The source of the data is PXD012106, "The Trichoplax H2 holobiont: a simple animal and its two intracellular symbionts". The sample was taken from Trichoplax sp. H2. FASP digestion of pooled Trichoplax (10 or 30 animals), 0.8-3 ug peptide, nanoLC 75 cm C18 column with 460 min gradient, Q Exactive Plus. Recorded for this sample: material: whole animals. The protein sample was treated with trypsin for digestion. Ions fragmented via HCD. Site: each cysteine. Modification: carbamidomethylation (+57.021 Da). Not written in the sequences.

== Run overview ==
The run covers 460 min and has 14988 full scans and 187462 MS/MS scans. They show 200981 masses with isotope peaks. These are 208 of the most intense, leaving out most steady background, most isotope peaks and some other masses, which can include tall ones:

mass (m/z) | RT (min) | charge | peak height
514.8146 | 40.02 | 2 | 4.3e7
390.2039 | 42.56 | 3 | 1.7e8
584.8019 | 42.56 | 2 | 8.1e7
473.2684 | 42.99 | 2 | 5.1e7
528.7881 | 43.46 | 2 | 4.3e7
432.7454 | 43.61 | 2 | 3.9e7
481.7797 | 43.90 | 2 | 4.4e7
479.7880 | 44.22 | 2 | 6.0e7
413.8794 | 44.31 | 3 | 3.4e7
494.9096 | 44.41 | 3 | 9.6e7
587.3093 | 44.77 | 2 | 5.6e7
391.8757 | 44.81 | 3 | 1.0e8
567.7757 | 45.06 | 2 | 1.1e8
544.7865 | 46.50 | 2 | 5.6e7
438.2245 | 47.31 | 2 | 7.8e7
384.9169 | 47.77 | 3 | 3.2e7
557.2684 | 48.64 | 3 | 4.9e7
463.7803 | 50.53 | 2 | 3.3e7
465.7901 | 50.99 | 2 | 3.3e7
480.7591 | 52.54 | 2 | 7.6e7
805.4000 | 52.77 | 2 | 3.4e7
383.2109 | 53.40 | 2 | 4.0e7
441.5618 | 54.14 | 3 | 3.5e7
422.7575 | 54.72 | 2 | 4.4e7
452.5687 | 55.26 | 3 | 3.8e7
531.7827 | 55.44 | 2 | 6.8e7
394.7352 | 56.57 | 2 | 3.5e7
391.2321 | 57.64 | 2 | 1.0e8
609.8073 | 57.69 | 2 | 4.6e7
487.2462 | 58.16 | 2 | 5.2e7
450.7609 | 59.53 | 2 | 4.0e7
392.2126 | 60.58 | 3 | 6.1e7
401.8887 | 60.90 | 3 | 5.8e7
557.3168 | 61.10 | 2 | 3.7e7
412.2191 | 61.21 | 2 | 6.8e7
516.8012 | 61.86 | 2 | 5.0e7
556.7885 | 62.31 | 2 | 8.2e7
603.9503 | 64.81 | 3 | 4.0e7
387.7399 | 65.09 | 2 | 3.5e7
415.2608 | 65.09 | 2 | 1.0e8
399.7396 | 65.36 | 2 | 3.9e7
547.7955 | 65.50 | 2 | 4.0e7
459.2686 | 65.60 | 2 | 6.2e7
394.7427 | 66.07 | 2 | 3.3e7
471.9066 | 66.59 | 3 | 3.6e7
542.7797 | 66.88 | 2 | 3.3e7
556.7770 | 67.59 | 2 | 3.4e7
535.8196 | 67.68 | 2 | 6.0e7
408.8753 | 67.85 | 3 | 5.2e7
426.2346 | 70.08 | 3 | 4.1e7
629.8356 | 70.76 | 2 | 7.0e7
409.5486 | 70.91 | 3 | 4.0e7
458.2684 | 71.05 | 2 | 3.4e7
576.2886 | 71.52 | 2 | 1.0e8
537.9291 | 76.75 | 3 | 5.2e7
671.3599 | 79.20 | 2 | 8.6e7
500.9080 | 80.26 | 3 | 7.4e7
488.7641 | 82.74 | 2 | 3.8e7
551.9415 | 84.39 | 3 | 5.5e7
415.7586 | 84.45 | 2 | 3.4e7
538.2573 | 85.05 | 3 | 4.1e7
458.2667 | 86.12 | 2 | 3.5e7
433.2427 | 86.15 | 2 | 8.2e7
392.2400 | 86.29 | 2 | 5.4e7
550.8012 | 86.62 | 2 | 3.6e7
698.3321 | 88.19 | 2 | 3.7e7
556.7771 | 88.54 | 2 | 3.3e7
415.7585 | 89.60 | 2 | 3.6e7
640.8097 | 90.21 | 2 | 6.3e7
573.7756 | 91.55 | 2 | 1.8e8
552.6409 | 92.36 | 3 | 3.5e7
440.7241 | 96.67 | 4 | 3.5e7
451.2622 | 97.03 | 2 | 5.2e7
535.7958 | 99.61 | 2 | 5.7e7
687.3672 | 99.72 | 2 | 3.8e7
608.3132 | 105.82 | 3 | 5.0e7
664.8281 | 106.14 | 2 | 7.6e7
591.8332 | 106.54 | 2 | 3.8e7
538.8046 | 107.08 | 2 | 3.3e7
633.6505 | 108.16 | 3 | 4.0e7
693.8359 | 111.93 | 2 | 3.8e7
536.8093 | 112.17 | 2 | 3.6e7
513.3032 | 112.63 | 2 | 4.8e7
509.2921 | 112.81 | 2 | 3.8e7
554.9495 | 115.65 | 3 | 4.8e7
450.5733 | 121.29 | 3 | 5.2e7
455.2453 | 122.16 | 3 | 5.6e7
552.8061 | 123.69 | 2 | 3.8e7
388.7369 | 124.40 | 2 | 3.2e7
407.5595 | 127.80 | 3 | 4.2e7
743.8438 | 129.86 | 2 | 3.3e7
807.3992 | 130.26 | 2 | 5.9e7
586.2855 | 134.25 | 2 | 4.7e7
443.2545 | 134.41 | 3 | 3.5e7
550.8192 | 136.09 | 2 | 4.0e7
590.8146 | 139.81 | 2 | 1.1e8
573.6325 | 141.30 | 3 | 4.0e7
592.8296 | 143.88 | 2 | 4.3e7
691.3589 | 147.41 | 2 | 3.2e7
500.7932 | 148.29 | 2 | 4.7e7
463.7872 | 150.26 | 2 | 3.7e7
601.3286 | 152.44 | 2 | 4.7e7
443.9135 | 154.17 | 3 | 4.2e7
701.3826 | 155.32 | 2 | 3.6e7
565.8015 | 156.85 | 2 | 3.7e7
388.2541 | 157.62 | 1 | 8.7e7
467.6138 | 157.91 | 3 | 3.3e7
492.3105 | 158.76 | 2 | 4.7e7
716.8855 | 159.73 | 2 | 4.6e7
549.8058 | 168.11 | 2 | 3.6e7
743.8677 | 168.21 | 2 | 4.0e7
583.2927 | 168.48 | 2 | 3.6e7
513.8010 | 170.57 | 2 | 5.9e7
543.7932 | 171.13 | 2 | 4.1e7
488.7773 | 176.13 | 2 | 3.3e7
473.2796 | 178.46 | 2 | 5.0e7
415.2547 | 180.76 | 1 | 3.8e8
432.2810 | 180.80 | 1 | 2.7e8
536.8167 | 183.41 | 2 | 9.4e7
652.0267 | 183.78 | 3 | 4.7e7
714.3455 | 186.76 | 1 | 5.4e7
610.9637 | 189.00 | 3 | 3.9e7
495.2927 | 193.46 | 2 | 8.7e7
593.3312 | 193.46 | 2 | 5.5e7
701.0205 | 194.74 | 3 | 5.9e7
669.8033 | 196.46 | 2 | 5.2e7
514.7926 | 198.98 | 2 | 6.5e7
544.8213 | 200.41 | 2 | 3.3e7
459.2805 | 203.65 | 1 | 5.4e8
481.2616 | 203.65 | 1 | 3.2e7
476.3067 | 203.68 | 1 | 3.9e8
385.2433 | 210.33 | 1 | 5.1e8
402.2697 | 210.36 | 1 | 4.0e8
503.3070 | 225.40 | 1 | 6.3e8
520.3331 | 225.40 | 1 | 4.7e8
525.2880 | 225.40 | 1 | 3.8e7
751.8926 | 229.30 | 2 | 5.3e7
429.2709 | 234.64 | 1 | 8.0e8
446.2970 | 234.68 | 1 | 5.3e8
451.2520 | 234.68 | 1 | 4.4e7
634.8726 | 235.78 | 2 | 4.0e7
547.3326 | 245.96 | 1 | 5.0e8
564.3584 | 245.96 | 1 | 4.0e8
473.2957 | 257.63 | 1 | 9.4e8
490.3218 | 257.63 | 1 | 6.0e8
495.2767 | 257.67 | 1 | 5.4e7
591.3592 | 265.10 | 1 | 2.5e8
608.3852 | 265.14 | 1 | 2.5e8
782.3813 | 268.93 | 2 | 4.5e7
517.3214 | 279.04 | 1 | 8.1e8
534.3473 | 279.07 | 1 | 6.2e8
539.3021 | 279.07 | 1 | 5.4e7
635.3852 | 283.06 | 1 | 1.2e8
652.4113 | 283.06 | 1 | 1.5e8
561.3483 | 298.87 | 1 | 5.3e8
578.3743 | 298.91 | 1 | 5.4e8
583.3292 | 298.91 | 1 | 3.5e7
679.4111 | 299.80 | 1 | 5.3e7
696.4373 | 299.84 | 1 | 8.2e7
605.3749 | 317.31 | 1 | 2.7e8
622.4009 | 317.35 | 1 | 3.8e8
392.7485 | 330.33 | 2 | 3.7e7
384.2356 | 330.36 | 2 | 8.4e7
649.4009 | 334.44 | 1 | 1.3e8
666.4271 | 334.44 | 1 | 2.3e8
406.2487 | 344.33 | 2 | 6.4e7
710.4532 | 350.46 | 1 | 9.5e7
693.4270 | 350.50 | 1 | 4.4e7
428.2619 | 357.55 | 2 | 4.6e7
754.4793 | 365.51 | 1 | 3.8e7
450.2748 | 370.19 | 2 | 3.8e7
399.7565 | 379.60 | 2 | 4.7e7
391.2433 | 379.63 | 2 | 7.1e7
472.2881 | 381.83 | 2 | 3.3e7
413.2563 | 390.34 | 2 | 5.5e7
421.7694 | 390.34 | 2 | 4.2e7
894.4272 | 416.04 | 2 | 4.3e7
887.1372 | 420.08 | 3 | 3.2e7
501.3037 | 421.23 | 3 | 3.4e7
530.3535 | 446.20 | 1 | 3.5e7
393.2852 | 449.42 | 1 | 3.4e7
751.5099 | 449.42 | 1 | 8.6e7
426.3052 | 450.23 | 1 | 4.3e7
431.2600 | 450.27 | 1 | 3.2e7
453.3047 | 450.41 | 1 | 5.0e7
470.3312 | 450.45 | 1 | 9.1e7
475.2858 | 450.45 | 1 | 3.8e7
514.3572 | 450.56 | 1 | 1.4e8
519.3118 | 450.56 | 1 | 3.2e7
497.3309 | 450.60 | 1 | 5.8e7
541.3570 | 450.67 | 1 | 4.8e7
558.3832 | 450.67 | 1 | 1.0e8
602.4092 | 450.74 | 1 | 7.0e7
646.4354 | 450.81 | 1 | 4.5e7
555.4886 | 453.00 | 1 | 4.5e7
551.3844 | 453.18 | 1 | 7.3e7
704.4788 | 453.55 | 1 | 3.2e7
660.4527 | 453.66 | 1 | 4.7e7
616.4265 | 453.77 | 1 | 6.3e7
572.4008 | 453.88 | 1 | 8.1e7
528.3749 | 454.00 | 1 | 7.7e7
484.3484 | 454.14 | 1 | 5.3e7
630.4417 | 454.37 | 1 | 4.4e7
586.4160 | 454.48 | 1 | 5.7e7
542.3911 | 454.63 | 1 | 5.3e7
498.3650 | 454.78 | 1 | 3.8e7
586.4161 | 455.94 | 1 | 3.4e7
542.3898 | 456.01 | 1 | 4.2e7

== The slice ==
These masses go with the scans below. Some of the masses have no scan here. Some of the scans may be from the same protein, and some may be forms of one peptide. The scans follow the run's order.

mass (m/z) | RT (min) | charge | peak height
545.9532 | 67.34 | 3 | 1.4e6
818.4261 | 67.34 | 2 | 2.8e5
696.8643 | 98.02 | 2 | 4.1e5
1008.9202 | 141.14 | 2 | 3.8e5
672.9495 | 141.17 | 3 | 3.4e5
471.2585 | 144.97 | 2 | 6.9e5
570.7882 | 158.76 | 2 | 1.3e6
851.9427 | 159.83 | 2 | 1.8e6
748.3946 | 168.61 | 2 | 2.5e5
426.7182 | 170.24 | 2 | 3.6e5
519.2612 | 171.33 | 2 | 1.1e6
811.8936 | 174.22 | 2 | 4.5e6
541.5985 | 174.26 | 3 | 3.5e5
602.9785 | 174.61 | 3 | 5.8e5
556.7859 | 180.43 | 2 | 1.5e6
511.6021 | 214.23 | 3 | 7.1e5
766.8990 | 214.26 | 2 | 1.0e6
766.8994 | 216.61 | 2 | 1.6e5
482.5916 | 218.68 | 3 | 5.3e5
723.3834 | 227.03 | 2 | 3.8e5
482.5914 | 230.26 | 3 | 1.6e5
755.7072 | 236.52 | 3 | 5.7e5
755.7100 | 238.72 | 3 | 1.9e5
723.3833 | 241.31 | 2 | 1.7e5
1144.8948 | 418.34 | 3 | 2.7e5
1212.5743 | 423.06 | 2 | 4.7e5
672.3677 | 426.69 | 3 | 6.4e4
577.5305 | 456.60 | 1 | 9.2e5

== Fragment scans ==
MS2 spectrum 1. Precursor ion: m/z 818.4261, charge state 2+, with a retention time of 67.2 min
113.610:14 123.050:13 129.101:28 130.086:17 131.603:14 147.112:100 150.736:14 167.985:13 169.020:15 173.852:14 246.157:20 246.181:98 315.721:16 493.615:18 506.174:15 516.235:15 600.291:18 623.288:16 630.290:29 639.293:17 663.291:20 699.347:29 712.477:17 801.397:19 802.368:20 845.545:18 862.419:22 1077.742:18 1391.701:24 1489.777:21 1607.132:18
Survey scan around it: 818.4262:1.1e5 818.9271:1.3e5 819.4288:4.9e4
Hits:
- SRNNQVYGEQTIVK [very likely, 90%]
From: threonine--tRNA ligase (TRIADDRAFT_50865, B3S7Z1, Trichoplax adhaerens)
Identified fragments:
m/z 129.101: y1-H2O
m/z 130.086: y1-NH3
m/z 147.112: y1
m/z 246.181: y2
m/z 516.235: b9-NH3++
m/z 600.291: b5
m/z 630.290: b11-H2O++
m/z 639.293: b11++
m/z 699.347: b6
m/z 862.419: b7

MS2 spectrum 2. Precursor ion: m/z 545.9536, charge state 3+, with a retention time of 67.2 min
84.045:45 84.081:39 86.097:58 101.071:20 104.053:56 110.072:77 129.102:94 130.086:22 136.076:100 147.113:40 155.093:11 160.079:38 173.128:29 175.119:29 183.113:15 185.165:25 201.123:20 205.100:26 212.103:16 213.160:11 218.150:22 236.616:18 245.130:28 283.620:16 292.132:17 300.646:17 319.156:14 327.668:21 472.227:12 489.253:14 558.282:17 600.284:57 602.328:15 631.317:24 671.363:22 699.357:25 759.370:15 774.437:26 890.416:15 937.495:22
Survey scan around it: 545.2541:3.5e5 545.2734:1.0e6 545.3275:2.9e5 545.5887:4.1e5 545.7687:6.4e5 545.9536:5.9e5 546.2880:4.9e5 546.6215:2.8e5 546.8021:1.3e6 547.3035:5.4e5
Same neutral mass as scan 1, at another charge and at about the same time. The peaks in common include scan 1's b5, b6 and y1.
Hits:
- SRNNQVYGEQTIVK [very likely, 90%]
From: threonine--tRNA ligase (TRIADDRAFT_50865, B3S7Z1, Trichoplax adhaerens)
Identified fragments:
m/z 84.045: immonium E-H2O
m/z 84.081: immonium K-NH3
m/z 86.097: immonium L/I
m/z 101.071: immonium Q
m/z 129.102: y1-H2O
m/z 130.086: y1-NH3
m/z 136.076: immonium Y
m/z 147.113: y1
m/z 236.616: b4++
m/z 292.132: b5-NH3++
m/z 300.646: b5++
m/z 472.227: b4
m/z 600.284: b5
m/z 671.363: a6
m/z 699.357: b6
m/z 774.437: y7
m/z 937.495: y8

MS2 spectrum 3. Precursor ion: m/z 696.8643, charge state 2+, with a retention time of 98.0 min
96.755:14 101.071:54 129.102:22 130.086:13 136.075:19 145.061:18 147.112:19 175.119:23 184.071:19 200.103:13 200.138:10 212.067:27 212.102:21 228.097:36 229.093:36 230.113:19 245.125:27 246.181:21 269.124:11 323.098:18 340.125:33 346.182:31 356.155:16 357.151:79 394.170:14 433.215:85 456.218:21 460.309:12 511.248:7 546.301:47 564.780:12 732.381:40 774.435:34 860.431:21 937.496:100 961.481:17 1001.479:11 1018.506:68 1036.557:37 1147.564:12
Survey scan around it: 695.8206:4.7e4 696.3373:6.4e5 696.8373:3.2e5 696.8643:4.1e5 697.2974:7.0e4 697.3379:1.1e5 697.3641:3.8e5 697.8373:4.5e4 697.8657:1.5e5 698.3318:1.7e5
Relative to scan 1, the neutral mass is about 243.12 Da lighter. Recurring here: scan 1's y1 and y2. Moved by the same mass: scan 1's b6 to 456.218 (b4 here).
Hits:
- NNQVYGEQTIVK [very likely, 90%]
From: threonine--tRNA ligase (TRIADDRAFT_50865, B3S7Z1, Trichoplax adhaerens)
Identified fragments:
m/z 101.071: immonium Q
m/z 129.102: y1-H2O
m/z 130.086: y1-NH3
m/z 136.075: immonium Y
m/z 147.112: y1
m/z 212.067: b2-NH3
m/z 229.093: b2
m/z 246.181: y2
m/z 340.125: b3-NH3
m/z 357.151: b3
m/z 456.218: b4
m/z 460.309: y4
m/z 774.435: y7
m/z 937.496: y8
m/z 1036.557: y9
Likely interfering peptide: SGTQGTQWLSGNR (2+), giving b2 145.061, y1 175.119, y3 346.182, y4 433.215, y5 546.301, y6 732.381, y7 860.431, y8 961.481, y9 1018.506

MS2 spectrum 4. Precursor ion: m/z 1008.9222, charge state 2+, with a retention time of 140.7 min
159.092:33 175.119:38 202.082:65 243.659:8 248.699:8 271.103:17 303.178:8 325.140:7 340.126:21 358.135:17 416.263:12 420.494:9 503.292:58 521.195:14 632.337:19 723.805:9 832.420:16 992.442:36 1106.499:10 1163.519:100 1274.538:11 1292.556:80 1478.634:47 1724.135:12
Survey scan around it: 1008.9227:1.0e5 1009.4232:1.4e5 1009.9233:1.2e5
Hits:
- NSSSYWEGNCEAESLQR [near certain, 99%]
From: threonine--tRNA ligase (TRIADDRAFT_50865, B3S7Z1, Trichoplax adhaerens)
Identified fragments:
m/z 159.092: immonium W
m/z 175.119: y1
m/z 202.082: b2
m/z 271.103: b3-H2O
m/z 303.178: y2
m/z 358.135: b4-H2O
m/z 416.263: y3
m/z 503.292: y4
m/z 521.195: b5-H2O
m/z 632.337: y5
m/z 832.420: y7
m/z 992.442: y8
m/z 1106.499: y9
m/z 1163.519: y10
m/z 1274.538: y11-H2O
m/z 1292.556: y11
m/z 1478.634: y12

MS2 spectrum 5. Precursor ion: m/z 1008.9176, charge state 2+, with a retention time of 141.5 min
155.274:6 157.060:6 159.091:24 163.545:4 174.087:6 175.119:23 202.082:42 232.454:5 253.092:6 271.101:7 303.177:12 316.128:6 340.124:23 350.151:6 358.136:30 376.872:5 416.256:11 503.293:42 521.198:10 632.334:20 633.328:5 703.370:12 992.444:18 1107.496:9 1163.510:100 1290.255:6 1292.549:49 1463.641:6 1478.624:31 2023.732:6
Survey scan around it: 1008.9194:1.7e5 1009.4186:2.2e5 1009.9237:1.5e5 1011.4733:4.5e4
The same precursor as scan 4. Shared peaks include that scan's y2, y3, y4, y5, y8, y10, y11 and y12.
Hits:
- NSSSYWEGNCEAESLQR [near certain, 99%]
From: threonine--tRNA ligase (TRIADDRAFT_50865, B3S7Z1, Trichoplax adhaerens)
Identified fragments:
m/z 159.091: immonium W
m/z 174.087: a2
m/z 175.119: y1
m/z 202.082: b2
m/z 271.101: b3-H2O
m/z 303.177: y2
m/z 316.128: internal-WE
m/z 350.151: internal-YW
m/z 358.136: b4-H2O
m/z 416.256: y3
m/z 503.293: y4
m/z 521.198: b5-H2O
m/z 632.334: y5
m/z 703.370: y6
m/z 992.444: y8
m/z 1163.510: y10
m/z 1292.549: y11
m/z 1478.624: y12

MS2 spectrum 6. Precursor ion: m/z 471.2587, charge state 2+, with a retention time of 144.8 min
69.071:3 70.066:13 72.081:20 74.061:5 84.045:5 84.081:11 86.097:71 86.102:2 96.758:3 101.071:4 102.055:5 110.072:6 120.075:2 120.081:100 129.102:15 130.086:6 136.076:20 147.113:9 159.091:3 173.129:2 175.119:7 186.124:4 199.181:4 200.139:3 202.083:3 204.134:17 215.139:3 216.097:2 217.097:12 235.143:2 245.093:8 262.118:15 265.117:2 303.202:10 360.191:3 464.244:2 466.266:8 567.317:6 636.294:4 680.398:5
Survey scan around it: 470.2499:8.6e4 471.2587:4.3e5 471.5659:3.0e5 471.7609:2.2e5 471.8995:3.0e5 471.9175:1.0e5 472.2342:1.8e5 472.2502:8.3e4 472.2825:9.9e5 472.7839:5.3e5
Hits:
- FNLTYVGK [near certain, 99%]
From: threonine--tRNA ligase (TRIADDRAFT_50865, B3S7Z1, Trichoplax adhaerens)
Identified fragments:
m/z 72.081: immonium V
m/z 74.061: immonium T
m/z 84.081: immonium K-NH3
m/z 86.097: immonium L/I
m/z 120.081: immonium F
m/z 129.102: y1-H2O
m/z 130.086: y1-NH3
m/z 136.076: immonium Y
m/z 147.113: y1
m/z 186.124: y2-H2O
m/z 204.134: y2
m/z 215.139: internal-LT
m/z 245.093: b2-NH3
m/z 262.118: b2
m/z 265.117: internal-TY
m/z 303.202: y3
m/z 466.266: y4
m/z 567.317: y5
m/z 680.398: y6

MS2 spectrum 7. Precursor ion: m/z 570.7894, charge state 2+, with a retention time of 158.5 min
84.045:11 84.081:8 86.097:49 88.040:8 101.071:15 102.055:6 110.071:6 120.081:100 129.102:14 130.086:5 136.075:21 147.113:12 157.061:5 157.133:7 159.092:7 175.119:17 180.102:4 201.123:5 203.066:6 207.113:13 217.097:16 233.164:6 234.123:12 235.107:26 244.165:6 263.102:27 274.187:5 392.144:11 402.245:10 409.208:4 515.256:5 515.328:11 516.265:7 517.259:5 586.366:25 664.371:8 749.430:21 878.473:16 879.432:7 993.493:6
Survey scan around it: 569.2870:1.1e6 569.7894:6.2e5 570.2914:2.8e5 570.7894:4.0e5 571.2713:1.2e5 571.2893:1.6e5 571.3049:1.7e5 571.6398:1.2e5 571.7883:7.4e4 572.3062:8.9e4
Hits:
- FDEYALQVR [near certain, 99%]
From: threonine--tRNA ligase (TRIADDRAFT_50865, B3S7Z1, Trichoplax adhaerens)
Identified fragments:
m/z 84.045: immonium E-H2O
m/z 86.097: immonium L/I
m/z 88.040: immonium D
m/z 101.071: immonium Q
m/z 102.055: immonium E
m/z 120.081: immonium F
m/z 136.075: immonium Y
m/z 175.119: y1
m/z 235.107: a2
m/z 263.102: b2
m/z 274.187: y2
m/z 392.144: b3
m/z 402.245: y3
m/z 515.328: y4
m/z 586.366: y5
m/z 749.430: y6
m/z 878.473: y7
m/z 993.493: y8

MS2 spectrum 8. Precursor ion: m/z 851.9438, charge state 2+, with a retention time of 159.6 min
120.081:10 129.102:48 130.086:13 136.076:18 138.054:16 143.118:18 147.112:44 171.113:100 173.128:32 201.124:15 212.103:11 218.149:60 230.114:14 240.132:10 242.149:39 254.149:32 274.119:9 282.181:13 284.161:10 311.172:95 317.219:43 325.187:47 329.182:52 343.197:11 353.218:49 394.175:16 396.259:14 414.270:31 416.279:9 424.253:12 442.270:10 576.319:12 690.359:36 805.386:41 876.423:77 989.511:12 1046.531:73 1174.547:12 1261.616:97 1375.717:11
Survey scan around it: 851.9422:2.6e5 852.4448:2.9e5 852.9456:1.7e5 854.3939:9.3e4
Hits:
- VAASISQGLADNCVVAK [near certain, 99%]
From: threonine--tRNA ligase (TRIADDRAFT_50865, B3S7Z1, Trichoplax adhaerens)
Identified fragments:
m/z 129.102: y1-H2O
m/z 130.086: y1-NH3
m/z 143.118: a2
m/z 147.112: y1
m/z 171.113: b2
m/z 201.124: y2-NH3
m/z 212.103: internal-AAS-H2O
m/z 218.149: y2
m/z 230.114: internal-AAS
m/z 242.149: b3
m/z 311.172: b4-H2O
m/z 317.219: y3
m/z 329.182: b4
m/z 343.197: internal-AASI
m/z 414.270: a5
m/z 424.253: b5-H2O
m/z 442.270: b5
m/z 576.319: y5
m/z 690.359: y6
m/z 805.386: y7
m/z 876.423: y8
m/z 989.511: y9
m/z 1046.531: y10
m/z 1261.616: y12

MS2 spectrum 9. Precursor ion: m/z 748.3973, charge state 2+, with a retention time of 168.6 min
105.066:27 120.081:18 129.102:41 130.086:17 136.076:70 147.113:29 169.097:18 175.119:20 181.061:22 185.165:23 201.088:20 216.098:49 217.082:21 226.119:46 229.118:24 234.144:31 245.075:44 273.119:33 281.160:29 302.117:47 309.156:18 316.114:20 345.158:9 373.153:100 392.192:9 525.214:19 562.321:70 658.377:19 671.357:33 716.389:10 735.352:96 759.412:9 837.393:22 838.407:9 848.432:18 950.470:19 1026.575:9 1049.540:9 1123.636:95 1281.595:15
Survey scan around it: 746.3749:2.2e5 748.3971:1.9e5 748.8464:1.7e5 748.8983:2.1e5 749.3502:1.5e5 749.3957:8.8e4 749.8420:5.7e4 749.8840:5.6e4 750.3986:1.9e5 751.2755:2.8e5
Hits: no peptide assigned

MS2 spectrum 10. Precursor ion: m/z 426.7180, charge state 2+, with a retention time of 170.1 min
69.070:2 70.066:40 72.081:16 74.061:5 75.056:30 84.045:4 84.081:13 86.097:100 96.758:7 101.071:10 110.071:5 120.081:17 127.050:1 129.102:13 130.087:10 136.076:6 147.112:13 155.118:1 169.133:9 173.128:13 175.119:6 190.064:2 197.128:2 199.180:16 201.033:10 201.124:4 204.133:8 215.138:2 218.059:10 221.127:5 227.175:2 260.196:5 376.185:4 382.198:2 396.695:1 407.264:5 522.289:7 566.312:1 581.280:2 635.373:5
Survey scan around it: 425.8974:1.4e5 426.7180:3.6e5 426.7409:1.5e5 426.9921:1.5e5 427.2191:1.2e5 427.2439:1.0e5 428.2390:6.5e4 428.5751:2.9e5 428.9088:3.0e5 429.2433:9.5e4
Hits:
- GCLDFLK [near certain, 99%]
From: threonine--tRNA ligase (TRIADDRAFT_50865, B3S7Z1, Trichoplax adhaerens)
Identified fragments:
m/z 84.081: immonium K-NH3
m/z 86.097: immonium L/I
m/z 120.081: immonium F
m/z 129.102: y1-H2O
m/z 130.087: y1-NH3
m/z 147.112: y1
m/z 190.064: a2
m/z 218.059: b2
m/z 260.196: y2
m/z 376.185: internal-LDF
m/z 407.264: y3
m/z 522.289: y4
m/z 635.373: y5

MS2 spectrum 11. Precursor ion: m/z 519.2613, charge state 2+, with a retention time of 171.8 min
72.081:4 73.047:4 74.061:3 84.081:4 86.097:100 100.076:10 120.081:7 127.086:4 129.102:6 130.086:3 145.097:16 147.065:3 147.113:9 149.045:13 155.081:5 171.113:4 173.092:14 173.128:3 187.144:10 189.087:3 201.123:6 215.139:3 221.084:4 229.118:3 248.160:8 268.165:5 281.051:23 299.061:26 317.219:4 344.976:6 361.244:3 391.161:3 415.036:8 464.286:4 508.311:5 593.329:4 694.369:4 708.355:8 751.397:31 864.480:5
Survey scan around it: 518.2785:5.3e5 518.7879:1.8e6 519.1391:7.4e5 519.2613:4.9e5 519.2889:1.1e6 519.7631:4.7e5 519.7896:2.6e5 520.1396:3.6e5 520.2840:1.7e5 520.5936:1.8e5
Hits:
- ESLDEFGLK [near certain, 99%]
From: threonine--tRNA ligase (TRIADDRAFT_50865, B3S7Z1, Trichoplax adhaerens)
Identified fragments:
m/z 84.081: immonium K-NH3
m/z 86.097: immonium L/I
m/z 120.081: immonium F
m/z 129.102: y1-H2O
m/z 130.086: y1-NH3
m/z 147.113: y1
m/z 189.087: a2
m/z 317.219: y3
m/z 464.286: y4
m/z 593.329: y5
m/z 708.355: y6

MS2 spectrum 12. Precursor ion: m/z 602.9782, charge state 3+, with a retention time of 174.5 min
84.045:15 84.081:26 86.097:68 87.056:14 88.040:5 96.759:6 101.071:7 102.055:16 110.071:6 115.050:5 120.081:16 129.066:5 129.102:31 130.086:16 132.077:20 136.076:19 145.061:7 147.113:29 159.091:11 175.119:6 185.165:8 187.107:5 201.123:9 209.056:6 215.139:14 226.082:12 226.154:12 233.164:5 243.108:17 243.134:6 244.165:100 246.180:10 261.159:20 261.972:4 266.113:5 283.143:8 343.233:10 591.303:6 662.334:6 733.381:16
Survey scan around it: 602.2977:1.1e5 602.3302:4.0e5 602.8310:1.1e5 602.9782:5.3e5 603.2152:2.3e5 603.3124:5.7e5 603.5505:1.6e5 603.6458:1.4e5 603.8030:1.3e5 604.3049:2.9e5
Hits:
- NQVSGNDFEKLDTIVK [very likely, 90%]
From: threonine--tRNA ligase (TRIADDRAFT_50865, B3S7Z1, Trichoplax adhaerens)
Identified fragments:
m/z 84.045: immonium E-H2O
m/z 84.081: immonium K-NH3
m/z 86.097: immonium L/I
m/z 87.056: a1
m/z 88.040: immonium D
m/z 101.071: immonium Q
m/z 102.055: immonium E
m/z 120.081: immonium F
m/z 129.102: y1-H2O
m/z 130.086: y1-NH3
m/z 147.113: y1
m/z 226.082: b2-NH3
m/z 243.108: b2
m/z 246.180: y2
m/z 733.381: y13++

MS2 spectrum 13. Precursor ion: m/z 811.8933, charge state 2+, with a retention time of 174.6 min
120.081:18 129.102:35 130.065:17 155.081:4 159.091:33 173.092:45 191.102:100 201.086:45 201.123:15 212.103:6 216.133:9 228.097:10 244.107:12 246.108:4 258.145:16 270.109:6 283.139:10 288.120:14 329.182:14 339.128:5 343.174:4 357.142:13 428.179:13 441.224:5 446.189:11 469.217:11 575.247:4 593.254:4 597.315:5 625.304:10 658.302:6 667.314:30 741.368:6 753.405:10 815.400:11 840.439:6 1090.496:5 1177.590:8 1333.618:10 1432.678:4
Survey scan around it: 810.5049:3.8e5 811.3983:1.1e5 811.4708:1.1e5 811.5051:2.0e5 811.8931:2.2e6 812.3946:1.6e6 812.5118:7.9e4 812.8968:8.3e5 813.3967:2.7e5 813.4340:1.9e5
Hits:
- AESSAFSKPNAWGVTA [near certain, 99%]
From: Hcy-binding domain-containing protein (TRIADDRAFT_63716, B3RR62, Trichoplax adhaerens)
Identified fragments:
m/z 120.081: immonium F
m/z 159.091: immonium W
m/z 173.092: a2
m/z 191.102: y2
m/z 201.086: b2
m/z 201.123: internal-VT
m/z 212.103: internal-PN
m/z 216.133: internal-SK
m/z 228.097: internal-SSA-H2O
m/z 244.107: internal-WG
m/z 246.108: internal-SSA
m/z 258.145: internal-GVT
m/z 270.109: b3-H2O
m/z 283.139: internal-PNA
m/z 288.120: b3
m/z 329.182: y4-H2O
m/z 343.174: internal-WGV
m/z 357.142: b4-H2O
m/z 428.179: b5-H2O
m/z 446.189: b5
m/z 469.217: internal-PNAW
m/z 575.247: b6-H2O
m/z 593.254: b6
m/z 625.304: internal-PNAWGV
m/z 658.302: b13-H2O++
m/z 667.314: b13++
m/z 815.400: y8
m/z 1090.496: b11
m/z 1177.590: y11
m/z 1333.618: b13
m/z 1432.678: b14

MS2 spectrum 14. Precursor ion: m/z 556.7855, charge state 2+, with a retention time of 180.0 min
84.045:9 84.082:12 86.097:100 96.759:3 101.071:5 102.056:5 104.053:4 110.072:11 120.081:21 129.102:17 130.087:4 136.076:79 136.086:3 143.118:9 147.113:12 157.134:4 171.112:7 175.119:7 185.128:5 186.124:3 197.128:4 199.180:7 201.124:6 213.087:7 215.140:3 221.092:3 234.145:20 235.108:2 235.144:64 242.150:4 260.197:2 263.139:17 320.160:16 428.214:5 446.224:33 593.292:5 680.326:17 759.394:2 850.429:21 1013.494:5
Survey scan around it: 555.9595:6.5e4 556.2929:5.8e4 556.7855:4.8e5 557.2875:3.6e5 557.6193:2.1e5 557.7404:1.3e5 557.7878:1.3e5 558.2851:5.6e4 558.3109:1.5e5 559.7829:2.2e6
Hits:
- VYGISFPDSK [near certain, 99%]
From: threonine--tRNA ligase (TRIADDRAFT_50865, B3S7Z1, Trichoplax adhaerens)
Identified fragments:
m/z 84.082: immonium K-NH3
m/z 86.097: immonium L/I
m/z 120.081: immonium F
m/z 129.102: y1-H2O
m/z 130.087: y1-NH3
m/z 136.076: immonium Y
m/z 143.118: internal-GI-CO
m/z 147.113: y1
m/z 171.112: internal-GI
m/z 201.124: internal-IS
m/z 213.087: internal-PD
m/z 221.092: internal-YG
m/z 234.145: y2
m/z 235.108: internal-SF
m/z 235.144: a2
m/z 263.139: b2
m/z 320.160: b3
m/z 428.214: y4-H2O
m/z 446.224: y4
m/z 593.292: y5
m/z 680.326: y6
m/z 850.429: y8
m/z 1013.494: y9

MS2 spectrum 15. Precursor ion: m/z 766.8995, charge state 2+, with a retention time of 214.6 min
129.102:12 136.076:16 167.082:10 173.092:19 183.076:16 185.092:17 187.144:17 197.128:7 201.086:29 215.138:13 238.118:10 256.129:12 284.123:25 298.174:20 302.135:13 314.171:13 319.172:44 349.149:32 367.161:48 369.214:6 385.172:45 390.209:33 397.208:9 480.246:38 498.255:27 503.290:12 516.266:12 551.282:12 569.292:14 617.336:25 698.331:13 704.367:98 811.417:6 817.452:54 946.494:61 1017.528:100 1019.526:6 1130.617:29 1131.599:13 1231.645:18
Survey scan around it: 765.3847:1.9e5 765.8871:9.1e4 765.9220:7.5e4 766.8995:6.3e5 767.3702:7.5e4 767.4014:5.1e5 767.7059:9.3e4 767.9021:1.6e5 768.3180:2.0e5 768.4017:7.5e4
Hits:
- EATTLAEISNLAGRS [near certain, 99%]
From: Hcy-binding domain-containing protein (TRIADDRAFT_63716, B3RR62, Trichoplax adhaerens)
Identified fragments:
m/z 173.092: a2
m/z 183.076: b2-H2O
m/z 187.144: internal-TL-CO
m/z 197.128: internal-TL-H2O
m/z 201.086: b2
m/z 215.138: internal-TL
m/z 284.123: b3-H2O
m/z 302.135: b3
m/z 314.171: internal-LAE
m/z 319.172: y3
m/z 385.172: b4-H2O
m/z 390.209: y4
m/z 498.255: b5-H2O
m/z 503.290: y5
m/z 516.266: b5
m/z 569.292: b6-H2O
m/z 617.336: y6
m/z 698.331: b7-H2O
m/z 704.367: y7
m/z 811.417: b8-H2O
m/z 817.452: y8
m/z 946.494: y9
m/z 1017.528: y10
m/z 1130.617: y11

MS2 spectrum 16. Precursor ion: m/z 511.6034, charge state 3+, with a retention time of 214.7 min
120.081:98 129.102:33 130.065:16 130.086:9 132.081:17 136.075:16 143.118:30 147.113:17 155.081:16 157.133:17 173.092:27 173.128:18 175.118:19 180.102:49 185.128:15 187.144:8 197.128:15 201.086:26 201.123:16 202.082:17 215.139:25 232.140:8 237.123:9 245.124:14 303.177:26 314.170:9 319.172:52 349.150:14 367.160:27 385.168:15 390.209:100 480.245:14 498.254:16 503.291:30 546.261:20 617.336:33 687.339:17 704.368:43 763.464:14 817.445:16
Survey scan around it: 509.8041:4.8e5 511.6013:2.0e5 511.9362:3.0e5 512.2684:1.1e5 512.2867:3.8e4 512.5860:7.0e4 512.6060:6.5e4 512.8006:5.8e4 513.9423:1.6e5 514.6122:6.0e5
Same neutral mass as scan 15, in a different charge state and at about the same time. The peaks in common include scan 15's b2, y3, y4, y5, y6, y7 and y8.
Hits:
- EATTLAEISNLAGRS [near certain, 99%]
From: Hcy-binding domain-containing protein (TRIADDRAFT_63716, B3RR62, Trichoplax adhaerens)
Identified fragments:
m/z 173.092: a2
m/z 201.086: b2
m/z 245.124: y2-NH3
m/z 314.170: internal-LAE
m/z 319.172: y3
m/z 385.168: b4-H2O
m/z 390.209: y4
m/z 498.254: b5-H2O
m/z 503.291: y5
m/z 617.336: y6
m/z 687.339: y7-NH3
m/z 704.368: y7
m/z 817.445: y8

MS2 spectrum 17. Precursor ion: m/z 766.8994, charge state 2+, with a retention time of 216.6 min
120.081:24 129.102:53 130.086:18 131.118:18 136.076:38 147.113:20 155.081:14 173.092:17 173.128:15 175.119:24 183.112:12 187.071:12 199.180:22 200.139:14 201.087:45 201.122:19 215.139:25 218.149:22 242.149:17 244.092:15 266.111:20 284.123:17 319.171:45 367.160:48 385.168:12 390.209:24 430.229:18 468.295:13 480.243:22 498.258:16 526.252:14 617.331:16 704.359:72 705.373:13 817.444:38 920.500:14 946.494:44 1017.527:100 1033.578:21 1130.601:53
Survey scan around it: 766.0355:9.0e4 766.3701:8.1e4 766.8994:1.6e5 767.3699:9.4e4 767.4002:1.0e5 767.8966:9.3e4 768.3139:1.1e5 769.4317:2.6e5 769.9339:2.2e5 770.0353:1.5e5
Same precursor as scan 15, but 2 min later. The peaks in common include scan 15's y3, y4, y6, y7, y8, y9, y10 and y11.
Hits:
- EATTLAEISNLAGRS [near certain, 99%]
From: Hcy-binding domain-containing protein (TRIADDRAFT_63716, B3RR62, Trichoplax adhaerens)
Identified fragments:
m/z 173.092: a2
m/z 173.128: internal-IS-CO
m/z 183.112: internal-IS-H2O
m/z 201.087: b2
m/z 201.122: internal-IS
m/z 215.139: internal-TL
m/z 242.149: internal-LAG
m/z 284.123: b3-H2O
m/z 319.171: y3
m/z 385.168: b4-H2O
m/z 390.209: y4
m/z 498.258: b5-H2O
m/z 617.331: y6
m/z 704.359: y7
m/z 705.373: b14-H2O++
m/z 817.444: y8
m/z 946.494: y9
m/z 1017.527: y10
m/z 1130.601: y11

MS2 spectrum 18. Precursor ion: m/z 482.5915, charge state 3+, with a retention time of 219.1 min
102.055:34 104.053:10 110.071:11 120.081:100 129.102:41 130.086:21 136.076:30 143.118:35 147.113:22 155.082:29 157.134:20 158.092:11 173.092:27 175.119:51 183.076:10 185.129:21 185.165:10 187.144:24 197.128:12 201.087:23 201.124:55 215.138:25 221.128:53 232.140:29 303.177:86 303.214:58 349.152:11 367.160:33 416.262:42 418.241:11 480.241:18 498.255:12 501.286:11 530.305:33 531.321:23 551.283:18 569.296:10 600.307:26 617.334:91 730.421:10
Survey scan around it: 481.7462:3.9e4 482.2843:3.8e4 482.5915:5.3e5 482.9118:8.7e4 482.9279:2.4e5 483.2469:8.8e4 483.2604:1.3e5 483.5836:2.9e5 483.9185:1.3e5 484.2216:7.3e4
Relative to scan 17, this peptide measures about 87.03 Da lighter. The peaks in common include that scan's b2. Moved by the same mass: that scan's y3 to 232.140 (y2 here), y4 to 303.177 (y3 here), y6 to 530.305 (y5 here), y7 to 617.334 (y6 here), y8 to 730.421 (y7 here).
Hits:
- EATTLAEISNLAGR [near certain, 99%]
From: Hcy-binding domain-containing protein (TRIADDRAFT_63716, B3RR62, Trichoplax adhaerens)
Identified fragments:
m/z 102.055: a1
m/z 157.134: internal-LA-CO
m/z 158.092: y1-NH3
m/z 173.092: a2
m/z 175.119: y1
m/z 183.076: b2-H2O
m/z 185.129: internal-LA
m/z 187.144: internal-TL-CO
m/z 197.128: internal-TL-H2O
m/z 201.087: b2
m/z 201.124: internal-IS
m/z 215.138: internal-TL
m/z 232.140: y2
m/z 303.177: y3
m/z 416.262: y4
m/z 498.255: b5-H2O
m/z 530.305: y5
m/z 569.296: b6-H2O
m/z 600.307: y6-NH3
m/z 617.334: y6
m/z 730.421: y7

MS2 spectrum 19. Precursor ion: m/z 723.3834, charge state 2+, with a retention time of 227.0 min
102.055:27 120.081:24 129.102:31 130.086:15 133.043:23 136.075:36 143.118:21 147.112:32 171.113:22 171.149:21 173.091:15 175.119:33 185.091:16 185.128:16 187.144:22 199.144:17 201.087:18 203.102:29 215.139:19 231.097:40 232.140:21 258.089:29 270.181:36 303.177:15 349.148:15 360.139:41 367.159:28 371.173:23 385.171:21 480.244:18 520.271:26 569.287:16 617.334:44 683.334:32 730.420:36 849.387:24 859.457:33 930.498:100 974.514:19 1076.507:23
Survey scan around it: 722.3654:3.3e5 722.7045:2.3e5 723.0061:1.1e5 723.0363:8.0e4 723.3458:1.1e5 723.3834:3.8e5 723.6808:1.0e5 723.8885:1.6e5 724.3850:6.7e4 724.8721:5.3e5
The same neutral mass as scan 18, at another charge, but 8 min later. Shared peaks include scan 18's b2, y1, y2, y3, y6 and y7.
Hits:
- EATTLAEISNLAGR [near certain, 99%]
From: Hcy-binding domain-containing protein (TRIADDRAFT_63716, B3RR62, Trichoplax adhaerens)
Identified fragments:
m/z 102.055: a1
m/z 173.091: a2
m/z 175.119: y1
m/z 201.087: b2
m/z 232.140: y2
m/z 303.177: y3
m/z 385.171: b4-H2O
m/z 569.287: b6-H2O
m/z 617.334: y6
m/z 730.420: y7
m/z 859.457: y8
m/z 930.498: y9

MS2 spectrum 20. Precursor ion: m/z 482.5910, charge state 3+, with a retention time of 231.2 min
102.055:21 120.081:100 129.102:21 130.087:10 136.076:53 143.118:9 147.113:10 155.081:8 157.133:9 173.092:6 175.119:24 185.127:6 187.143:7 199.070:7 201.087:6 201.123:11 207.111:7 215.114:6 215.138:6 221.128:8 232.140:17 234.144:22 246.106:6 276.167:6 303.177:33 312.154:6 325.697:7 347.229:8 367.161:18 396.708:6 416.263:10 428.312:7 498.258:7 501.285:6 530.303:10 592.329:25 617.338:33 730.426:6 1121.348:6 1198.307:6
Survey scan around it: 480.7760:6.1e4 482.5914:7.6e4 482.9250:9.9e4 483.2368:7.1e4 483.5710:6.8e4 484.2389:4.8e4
Same neutral mass as scan 19, in a different charge state, but 4 min later. The peaks in common include scan 19's b2, y1, y2, y3, y6 and y7.
Hits:
- EATTLAEISNLAGR [near certain, 99%]
From: Hcy-binding domain-containing protein (TRIADDRAFT_63716, B3RR62, Trichoplax adhaerens)
Identified fragments:
m/z 102.055: a1
m/z 173.092: a2
m/z 175.119: y1
m/z 201.087: b2
m/z 215.114: y2-NH3
m/z 232.140: y2
m/z 303.177: y3
m/z 416.263: y4
m/z 498.258: b5-H2O
m/z 530.303: y5
m/z 617.338: y6
m/z 730.426: y7

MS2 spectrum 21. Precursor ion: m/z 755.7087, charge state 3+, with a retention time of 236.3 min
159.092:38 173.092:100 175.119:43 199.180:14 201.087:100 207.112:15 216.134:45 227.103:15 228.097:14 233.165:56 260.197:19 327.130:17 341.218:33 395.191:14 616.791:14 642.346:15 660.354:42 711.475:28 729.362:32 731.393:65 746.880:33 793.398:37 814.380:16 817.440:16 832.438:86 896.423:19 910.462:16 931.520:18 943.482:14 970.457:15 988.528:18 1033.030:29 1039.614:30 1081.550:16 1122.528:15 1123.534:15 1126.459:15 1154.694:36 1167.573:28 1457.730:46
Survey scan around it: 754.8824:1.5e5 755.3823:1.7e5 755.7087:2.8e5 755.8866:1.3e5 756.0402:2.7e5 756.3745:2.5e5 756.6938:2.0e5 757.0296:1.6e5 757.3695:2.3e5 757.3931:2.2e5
Hits:
- AESSAFSKPN[+0.9840]AWGVTAGDDLLK [very likely, 85%]
From: Hcy-binding domain-containing protein (TRIADDRAFT_63716, B3RR62, Trichoplax adhaerens)
Identified fragments:
m/z 159.092: immonium W
m/z 173.092: a2
m/z 201.087: b2
m/z 216.134: internal-SK
m/z 260.197: y2
m/z 642.346: y6-H2O
m/z 660.354: y6
m/z 729.362: y14++
m/z 731.393: y7
m/z 832.438: y8
m/z 910.462: y17++
m/z 931.520: y9
m/z 988.528: y10
m/z 1033.030: y20++
m/z 1457.730: y14

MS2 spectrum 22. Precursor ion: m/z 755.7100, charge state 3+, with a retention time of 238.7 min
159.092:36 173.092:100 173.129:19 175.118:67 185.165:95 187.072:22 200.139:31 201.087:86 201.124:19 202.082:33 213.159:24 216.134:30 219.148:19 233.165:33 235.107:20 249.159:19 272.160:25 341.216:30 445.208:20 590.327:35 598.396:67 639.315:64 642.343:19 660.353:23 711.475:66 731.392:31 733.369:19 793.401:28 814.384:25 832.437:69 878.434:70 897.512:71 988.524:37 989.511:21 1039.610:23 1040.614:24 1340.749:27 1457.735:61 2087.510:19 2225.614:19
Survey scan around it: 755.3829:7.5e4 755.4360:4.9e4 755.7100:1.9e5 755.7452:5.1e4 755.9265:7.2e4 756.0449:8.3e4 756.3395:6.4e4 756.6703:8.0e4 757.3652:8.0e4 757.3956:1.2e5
The same precursor as scan 21, but 2 min later. The peaks in common include scan 21's b2, y6, y7, y8, y10 and y14.
Hits:
- AESSAFSKPN[+0.9840]AWGVTAGDDLLK [likely, 65%]
- AESSAFSKPNAWGVTAGDDLLK via the M+1 peak [long shot, 20%]
A deamidated peptide is hard to tell from a heavier isotope of the unmodified one.
From: Hcy-binding domain-containing protein (TRIADDRAFT_63716, B3RR62, Trichoplax adhaerens)
Identified fragments (first sequence):
m/z 159.092: immonium W
m/z 173.092: a2
m/z 201.087: b2
m/z 272.160: internal-VTA
m/z 642.343: y6-H2O
m/z 660.353: y6
m/z 731.392: y7
m/z 793.401: y15++
m/z 832.437: y8
m/z 988.524: y10
m/z 989.511: y19++
m/z 1457.735: y14

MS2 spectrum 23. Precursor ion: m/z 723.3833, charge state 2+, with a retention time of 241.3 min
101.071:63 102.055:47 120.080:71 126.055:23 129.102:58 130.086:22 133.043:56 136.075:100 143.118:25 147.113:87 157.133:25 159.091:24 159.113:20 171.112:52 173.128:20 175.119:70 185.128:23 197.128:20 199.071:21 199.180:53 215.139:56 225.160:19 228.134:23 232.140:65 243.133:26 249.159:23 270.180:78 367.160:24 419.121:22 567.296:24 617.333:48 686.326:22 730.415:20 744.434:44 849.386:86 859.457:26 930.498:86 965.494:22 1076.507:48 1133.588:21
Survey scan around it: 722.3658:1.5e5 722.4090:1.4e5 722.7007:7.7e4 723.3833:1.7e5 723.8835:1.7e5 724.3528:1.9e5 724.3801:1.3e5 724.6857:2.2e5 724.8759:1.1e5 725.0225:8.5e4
The same precursor as scan 19, but 14 min later. The peaks in common include that scan's y1, y2, y6, y7, y8 and y9.
Hits:
- EATTLAEISNLAGR [very likely, 90%]
From: Hcy-binding domain-containing protein (TRIADDRAFT_63716, B3RR62, Trichoplax adhaerens)
Identified fragments:
m/z 102.055: a1
m/z 175.119: y1
m/z 232.140: y2
m/z 617.333: y6
m/z 730.415: y7
m/z 859.457: y8
m/z 930.498: y9

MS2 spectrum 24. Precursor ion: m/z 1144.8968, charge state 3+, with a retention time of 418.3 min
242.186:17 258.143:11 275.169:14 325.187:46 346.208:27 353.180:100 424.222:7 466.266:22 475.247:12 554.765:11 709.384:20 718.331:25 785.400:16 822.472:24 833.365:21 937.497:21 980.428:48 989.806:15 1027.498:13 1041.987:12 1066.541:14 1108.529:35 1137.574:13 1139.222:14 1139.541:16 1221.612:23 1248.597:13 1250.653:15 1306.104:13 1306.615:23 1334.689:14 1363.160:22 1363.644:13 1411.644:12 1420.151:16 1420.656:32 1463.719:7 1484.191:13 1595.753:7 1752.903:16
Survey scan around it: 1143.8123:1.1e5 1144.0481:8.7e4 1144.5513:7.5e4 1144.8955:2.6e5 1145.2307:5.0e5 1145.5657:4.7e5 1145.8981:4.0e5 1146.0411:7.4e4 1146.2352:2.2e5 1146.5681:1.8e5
Hits:
- VN[-17.0265]GVIKDLDEALTEDCTLELLKFDNEEAQK [likely, 70%]
From: threonine--tRNA ligase (TRIADDRAFT_50865, B3S7Z1, Trichoplax adhaerens), if the peptide is right
Identified fragments:
m/z 242.186: internal-IK
m/z 258.143: y2-NH3
m/z 275.169: y2
m/z 325.187: a4
m/z 346.208: y3
m/z 353.180: b4
m/z 466.266: b5
m/z 475.247: y4
m/z 554.765: y9++
m/z 709.384: b7
m/z 718.331: y6
m/z 822.472: b8
m/z 833.365: y7
m/z 937.497: b9
m/z 980.428: y8
m/z 1066.541: b10
m/z 1108.529: y9
m/z 1137.574: b11
m/z 1139.222: p-NH3+++
m/z 1139.541: y19-H2O++
m/z 1221.612: y10
m/z 1248.597: y21++
m/z 1250.653: b12
m/z 1306.104: y22++
m/z 1306.615: y22++ isotope
m/z 1334.689: y11
m/z 1411.644: y24-NH3++
m/z 1420.151: y24++
m/z 1420.656: y24++ isotope
m/z 1463.719: y12
m/z 1484.191: y25++
m/z 1595.753: b15

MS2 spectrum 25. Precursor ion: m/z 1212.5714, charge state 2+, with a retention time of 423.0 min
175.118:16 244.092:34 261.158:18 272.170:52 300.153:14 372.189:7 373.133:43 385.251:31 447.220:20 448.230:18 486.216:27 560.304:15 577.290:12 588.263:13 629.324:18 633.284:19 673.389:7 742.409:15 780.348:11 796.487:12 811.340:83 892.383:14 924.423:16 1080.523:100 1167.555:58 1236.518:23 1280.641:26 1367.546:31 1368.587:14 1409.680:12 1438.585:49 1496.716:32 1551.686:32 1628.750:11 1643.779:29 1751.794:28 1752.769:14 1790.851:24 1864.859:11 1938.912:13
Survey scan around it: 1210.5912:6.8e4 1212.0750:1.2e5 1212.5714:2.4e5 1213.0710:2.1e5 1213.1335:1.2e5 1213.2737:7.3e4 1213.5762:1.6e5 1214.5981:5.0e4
Hits:
- DQELFFFSELSPGSCFFLPR via the M+1 peak [near certain, 99%]
From: threonine--tRNA ligase (TRIADDRAFT_50865, B3S7Z1, Trichoplax adhaerens)
Identified fragments:
m/z 175.118: y1
m/z 244.092: b2
m/z 261.158: internal-LF
m/z 272.170: y2
m/z 373.133: b3
m/z 385.251: y3
m/z 486.216: b4
m/z 633.284: b5
m/z 780.348: b6
m/z 1080.523: y9
m/z 1167.555: y10
m/z 1280.641: y11
m/z 1409.680: y12
m/z 1496.716: y13
m/z 1643.779: y14
m/z 1790.851: y15

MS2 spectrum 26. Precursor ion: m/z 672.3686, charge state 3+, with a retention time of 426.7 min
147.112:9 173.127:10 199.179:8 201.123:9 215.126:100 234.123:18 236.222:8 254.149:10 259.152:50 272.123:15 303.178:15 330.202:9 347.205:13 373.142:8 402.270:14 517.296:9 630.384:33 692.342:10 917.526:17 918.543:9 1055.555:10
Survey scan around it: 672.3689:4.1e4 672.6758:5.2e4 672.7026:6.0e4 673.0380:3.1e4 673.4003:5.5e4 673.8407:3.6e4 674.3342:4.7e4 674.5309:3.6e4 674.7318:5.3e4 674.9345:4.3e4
Hits:
- IGAAEETLEALSSILDGVVK [very likely, 90%]
From: DUF4795 domain-containing protein (TRIADDRAFT_63613, B3RN35, Trichoplax adhaerens)
Identified fragments:
m/z 147.112: y1
m/z 173.127: y3++
m/z 259.152: y5++
m/z 272.123: internal-AAE
m/z 402.270: y4
m/z 517.296: y5
m/z 630.384: y6
m/z 917.526: y9

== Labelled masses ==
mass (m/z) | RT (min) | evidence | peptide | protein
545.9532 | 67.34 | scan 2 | SRNNQVYGEQTIVK | threonine--tRNA ligase (B3S7Z1)
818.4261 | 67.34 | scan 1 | SRNNQVYGEQTIVK | threonine--tRNA ligase (B3S7Z1)
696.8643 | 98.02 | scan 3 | NNQVYGEQTIVK | threonine--tRNA ligase (B3S7Z1)
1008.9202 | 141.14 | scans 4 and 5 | NSSSYWEGNCEAESLQR | threonine--tRNA ligase (B3S7Z1)
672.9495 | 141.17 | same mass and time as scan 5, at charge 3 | NSSSYWEGNCEAESLQR | threonine--tRNA ligase (B3S7Z1)
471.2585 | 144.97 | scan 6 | FNLTYVGK | threonine--tRNA ligase (B3S7Z1)
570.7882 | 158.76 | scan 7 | FDEYALQVR | threonine--tRNA ligase (B3S7Z1)
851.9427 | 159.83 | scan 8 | VAASISQGLADNCVVAK | threonine--tRNA ligase (B3S7Z1)
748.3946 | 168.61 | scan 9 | unlabelled | -
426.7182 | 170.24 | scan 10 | GCLDFLK | threonine--tRNA ligase (B3S7Z1)
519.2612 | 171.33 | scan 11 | ESLDEFGLK | threonine--tRNA ligase (B3S7Z1)
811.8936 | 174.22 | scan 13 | AESSAFSKPNAWGVTA | Hcy-binding domain-containing protein (B3RR62)
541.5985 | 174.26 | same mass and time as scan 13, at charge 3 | AESSAFSKPNAWGVTA | Hcy-binding domain-containing protein (B3RR62)
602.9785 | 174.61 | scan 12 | NQVSGNDFEKLDTIVK | threonine--tRNA ligase (B3S7Z1)
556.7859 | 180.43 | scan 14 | VYGISFPDSK | threonine--tRNA ligase (B3S7Z1)
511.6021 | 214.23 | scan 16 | EATTLAEISNLAGRS | Hcy-binding domain-containing protein (B3RR62)
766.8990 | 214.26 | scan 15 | EATTLAEISNLAGRS | Hcy-binding domain-containing protein (B3RR62)
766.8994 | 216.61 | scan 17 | EATTLAEISNLAGRS | Hcy-binding domain-containing protein (B3RR62)
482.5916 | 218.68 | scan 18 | EATTLAEISNLAGR | Hcy-binding domain-containing protein (B3RR62)
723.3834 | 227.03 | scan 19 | EATTLAEISNLAGR | Hcy-binding domain-containing protein (B3RR62)
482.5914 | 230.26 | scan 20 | EATTLAEISNLAGR | Hcy-binding domain-containing protein (B3RR62)
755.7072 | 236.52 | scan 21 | AESSAFSKPN[+0.9840]AWGVTAGDDLLK | Hcy-binding domain-containing protein (B3RR62)
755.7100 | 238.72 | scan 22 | AESSAFSKPN[+0.9840]AWGVTAGDDLLK (uncertain) | Hcy-binding domain-containing protein (B3RR62)
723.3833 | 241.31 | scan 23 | EATTLAEISNLAGR | Hcy-binding domain-containing protein (B3RR62)
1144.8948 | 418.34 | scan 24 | VN[-17.0265]GVIKDLDEALTEDCTLELLKFDNEEAQK (uncertain) | threonine--tRNA ligase (B3S7Z1), if the peptide is right
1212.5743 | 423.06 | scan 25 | DQELFFFSELSPGSCFFLPR via the M+1 peak | threonine--tRNA ligase (B3S7Z1)
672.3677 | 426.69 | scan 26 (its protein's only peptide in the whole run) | IGAAEETLEALSSILDGVVK | DUF4795 domain-containing protein (B3RN35) (rests on one peptide)
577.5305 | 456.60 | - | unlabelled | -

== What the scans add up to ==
- Scans 1, 2, 3, 4, 5, 6, 7, 8, 10, 11, 12, 14 and 25: 11 peptides of threonine--tRNA ligase (TRIADDRAFT_50865, B3S7Z1, Trichoplax adhaerens). These scans cover residues 64-80, 151-166, 239-265, 288-307, 437-443, 480-488, 530-537, 589-597 and 649-662 of its 680 residues. Scan 24 may belong here too.
- Scans 13, 15, 16, 17, 18, 19, 20, 21, 22 and 23: 4 peptides of Hcy-binding domain-containing protein (TRIADDRAFT_63716, B3RR62, Trichoplax adhaerens). These scans cover residues 402-423 and 427-441 of its 441 residues.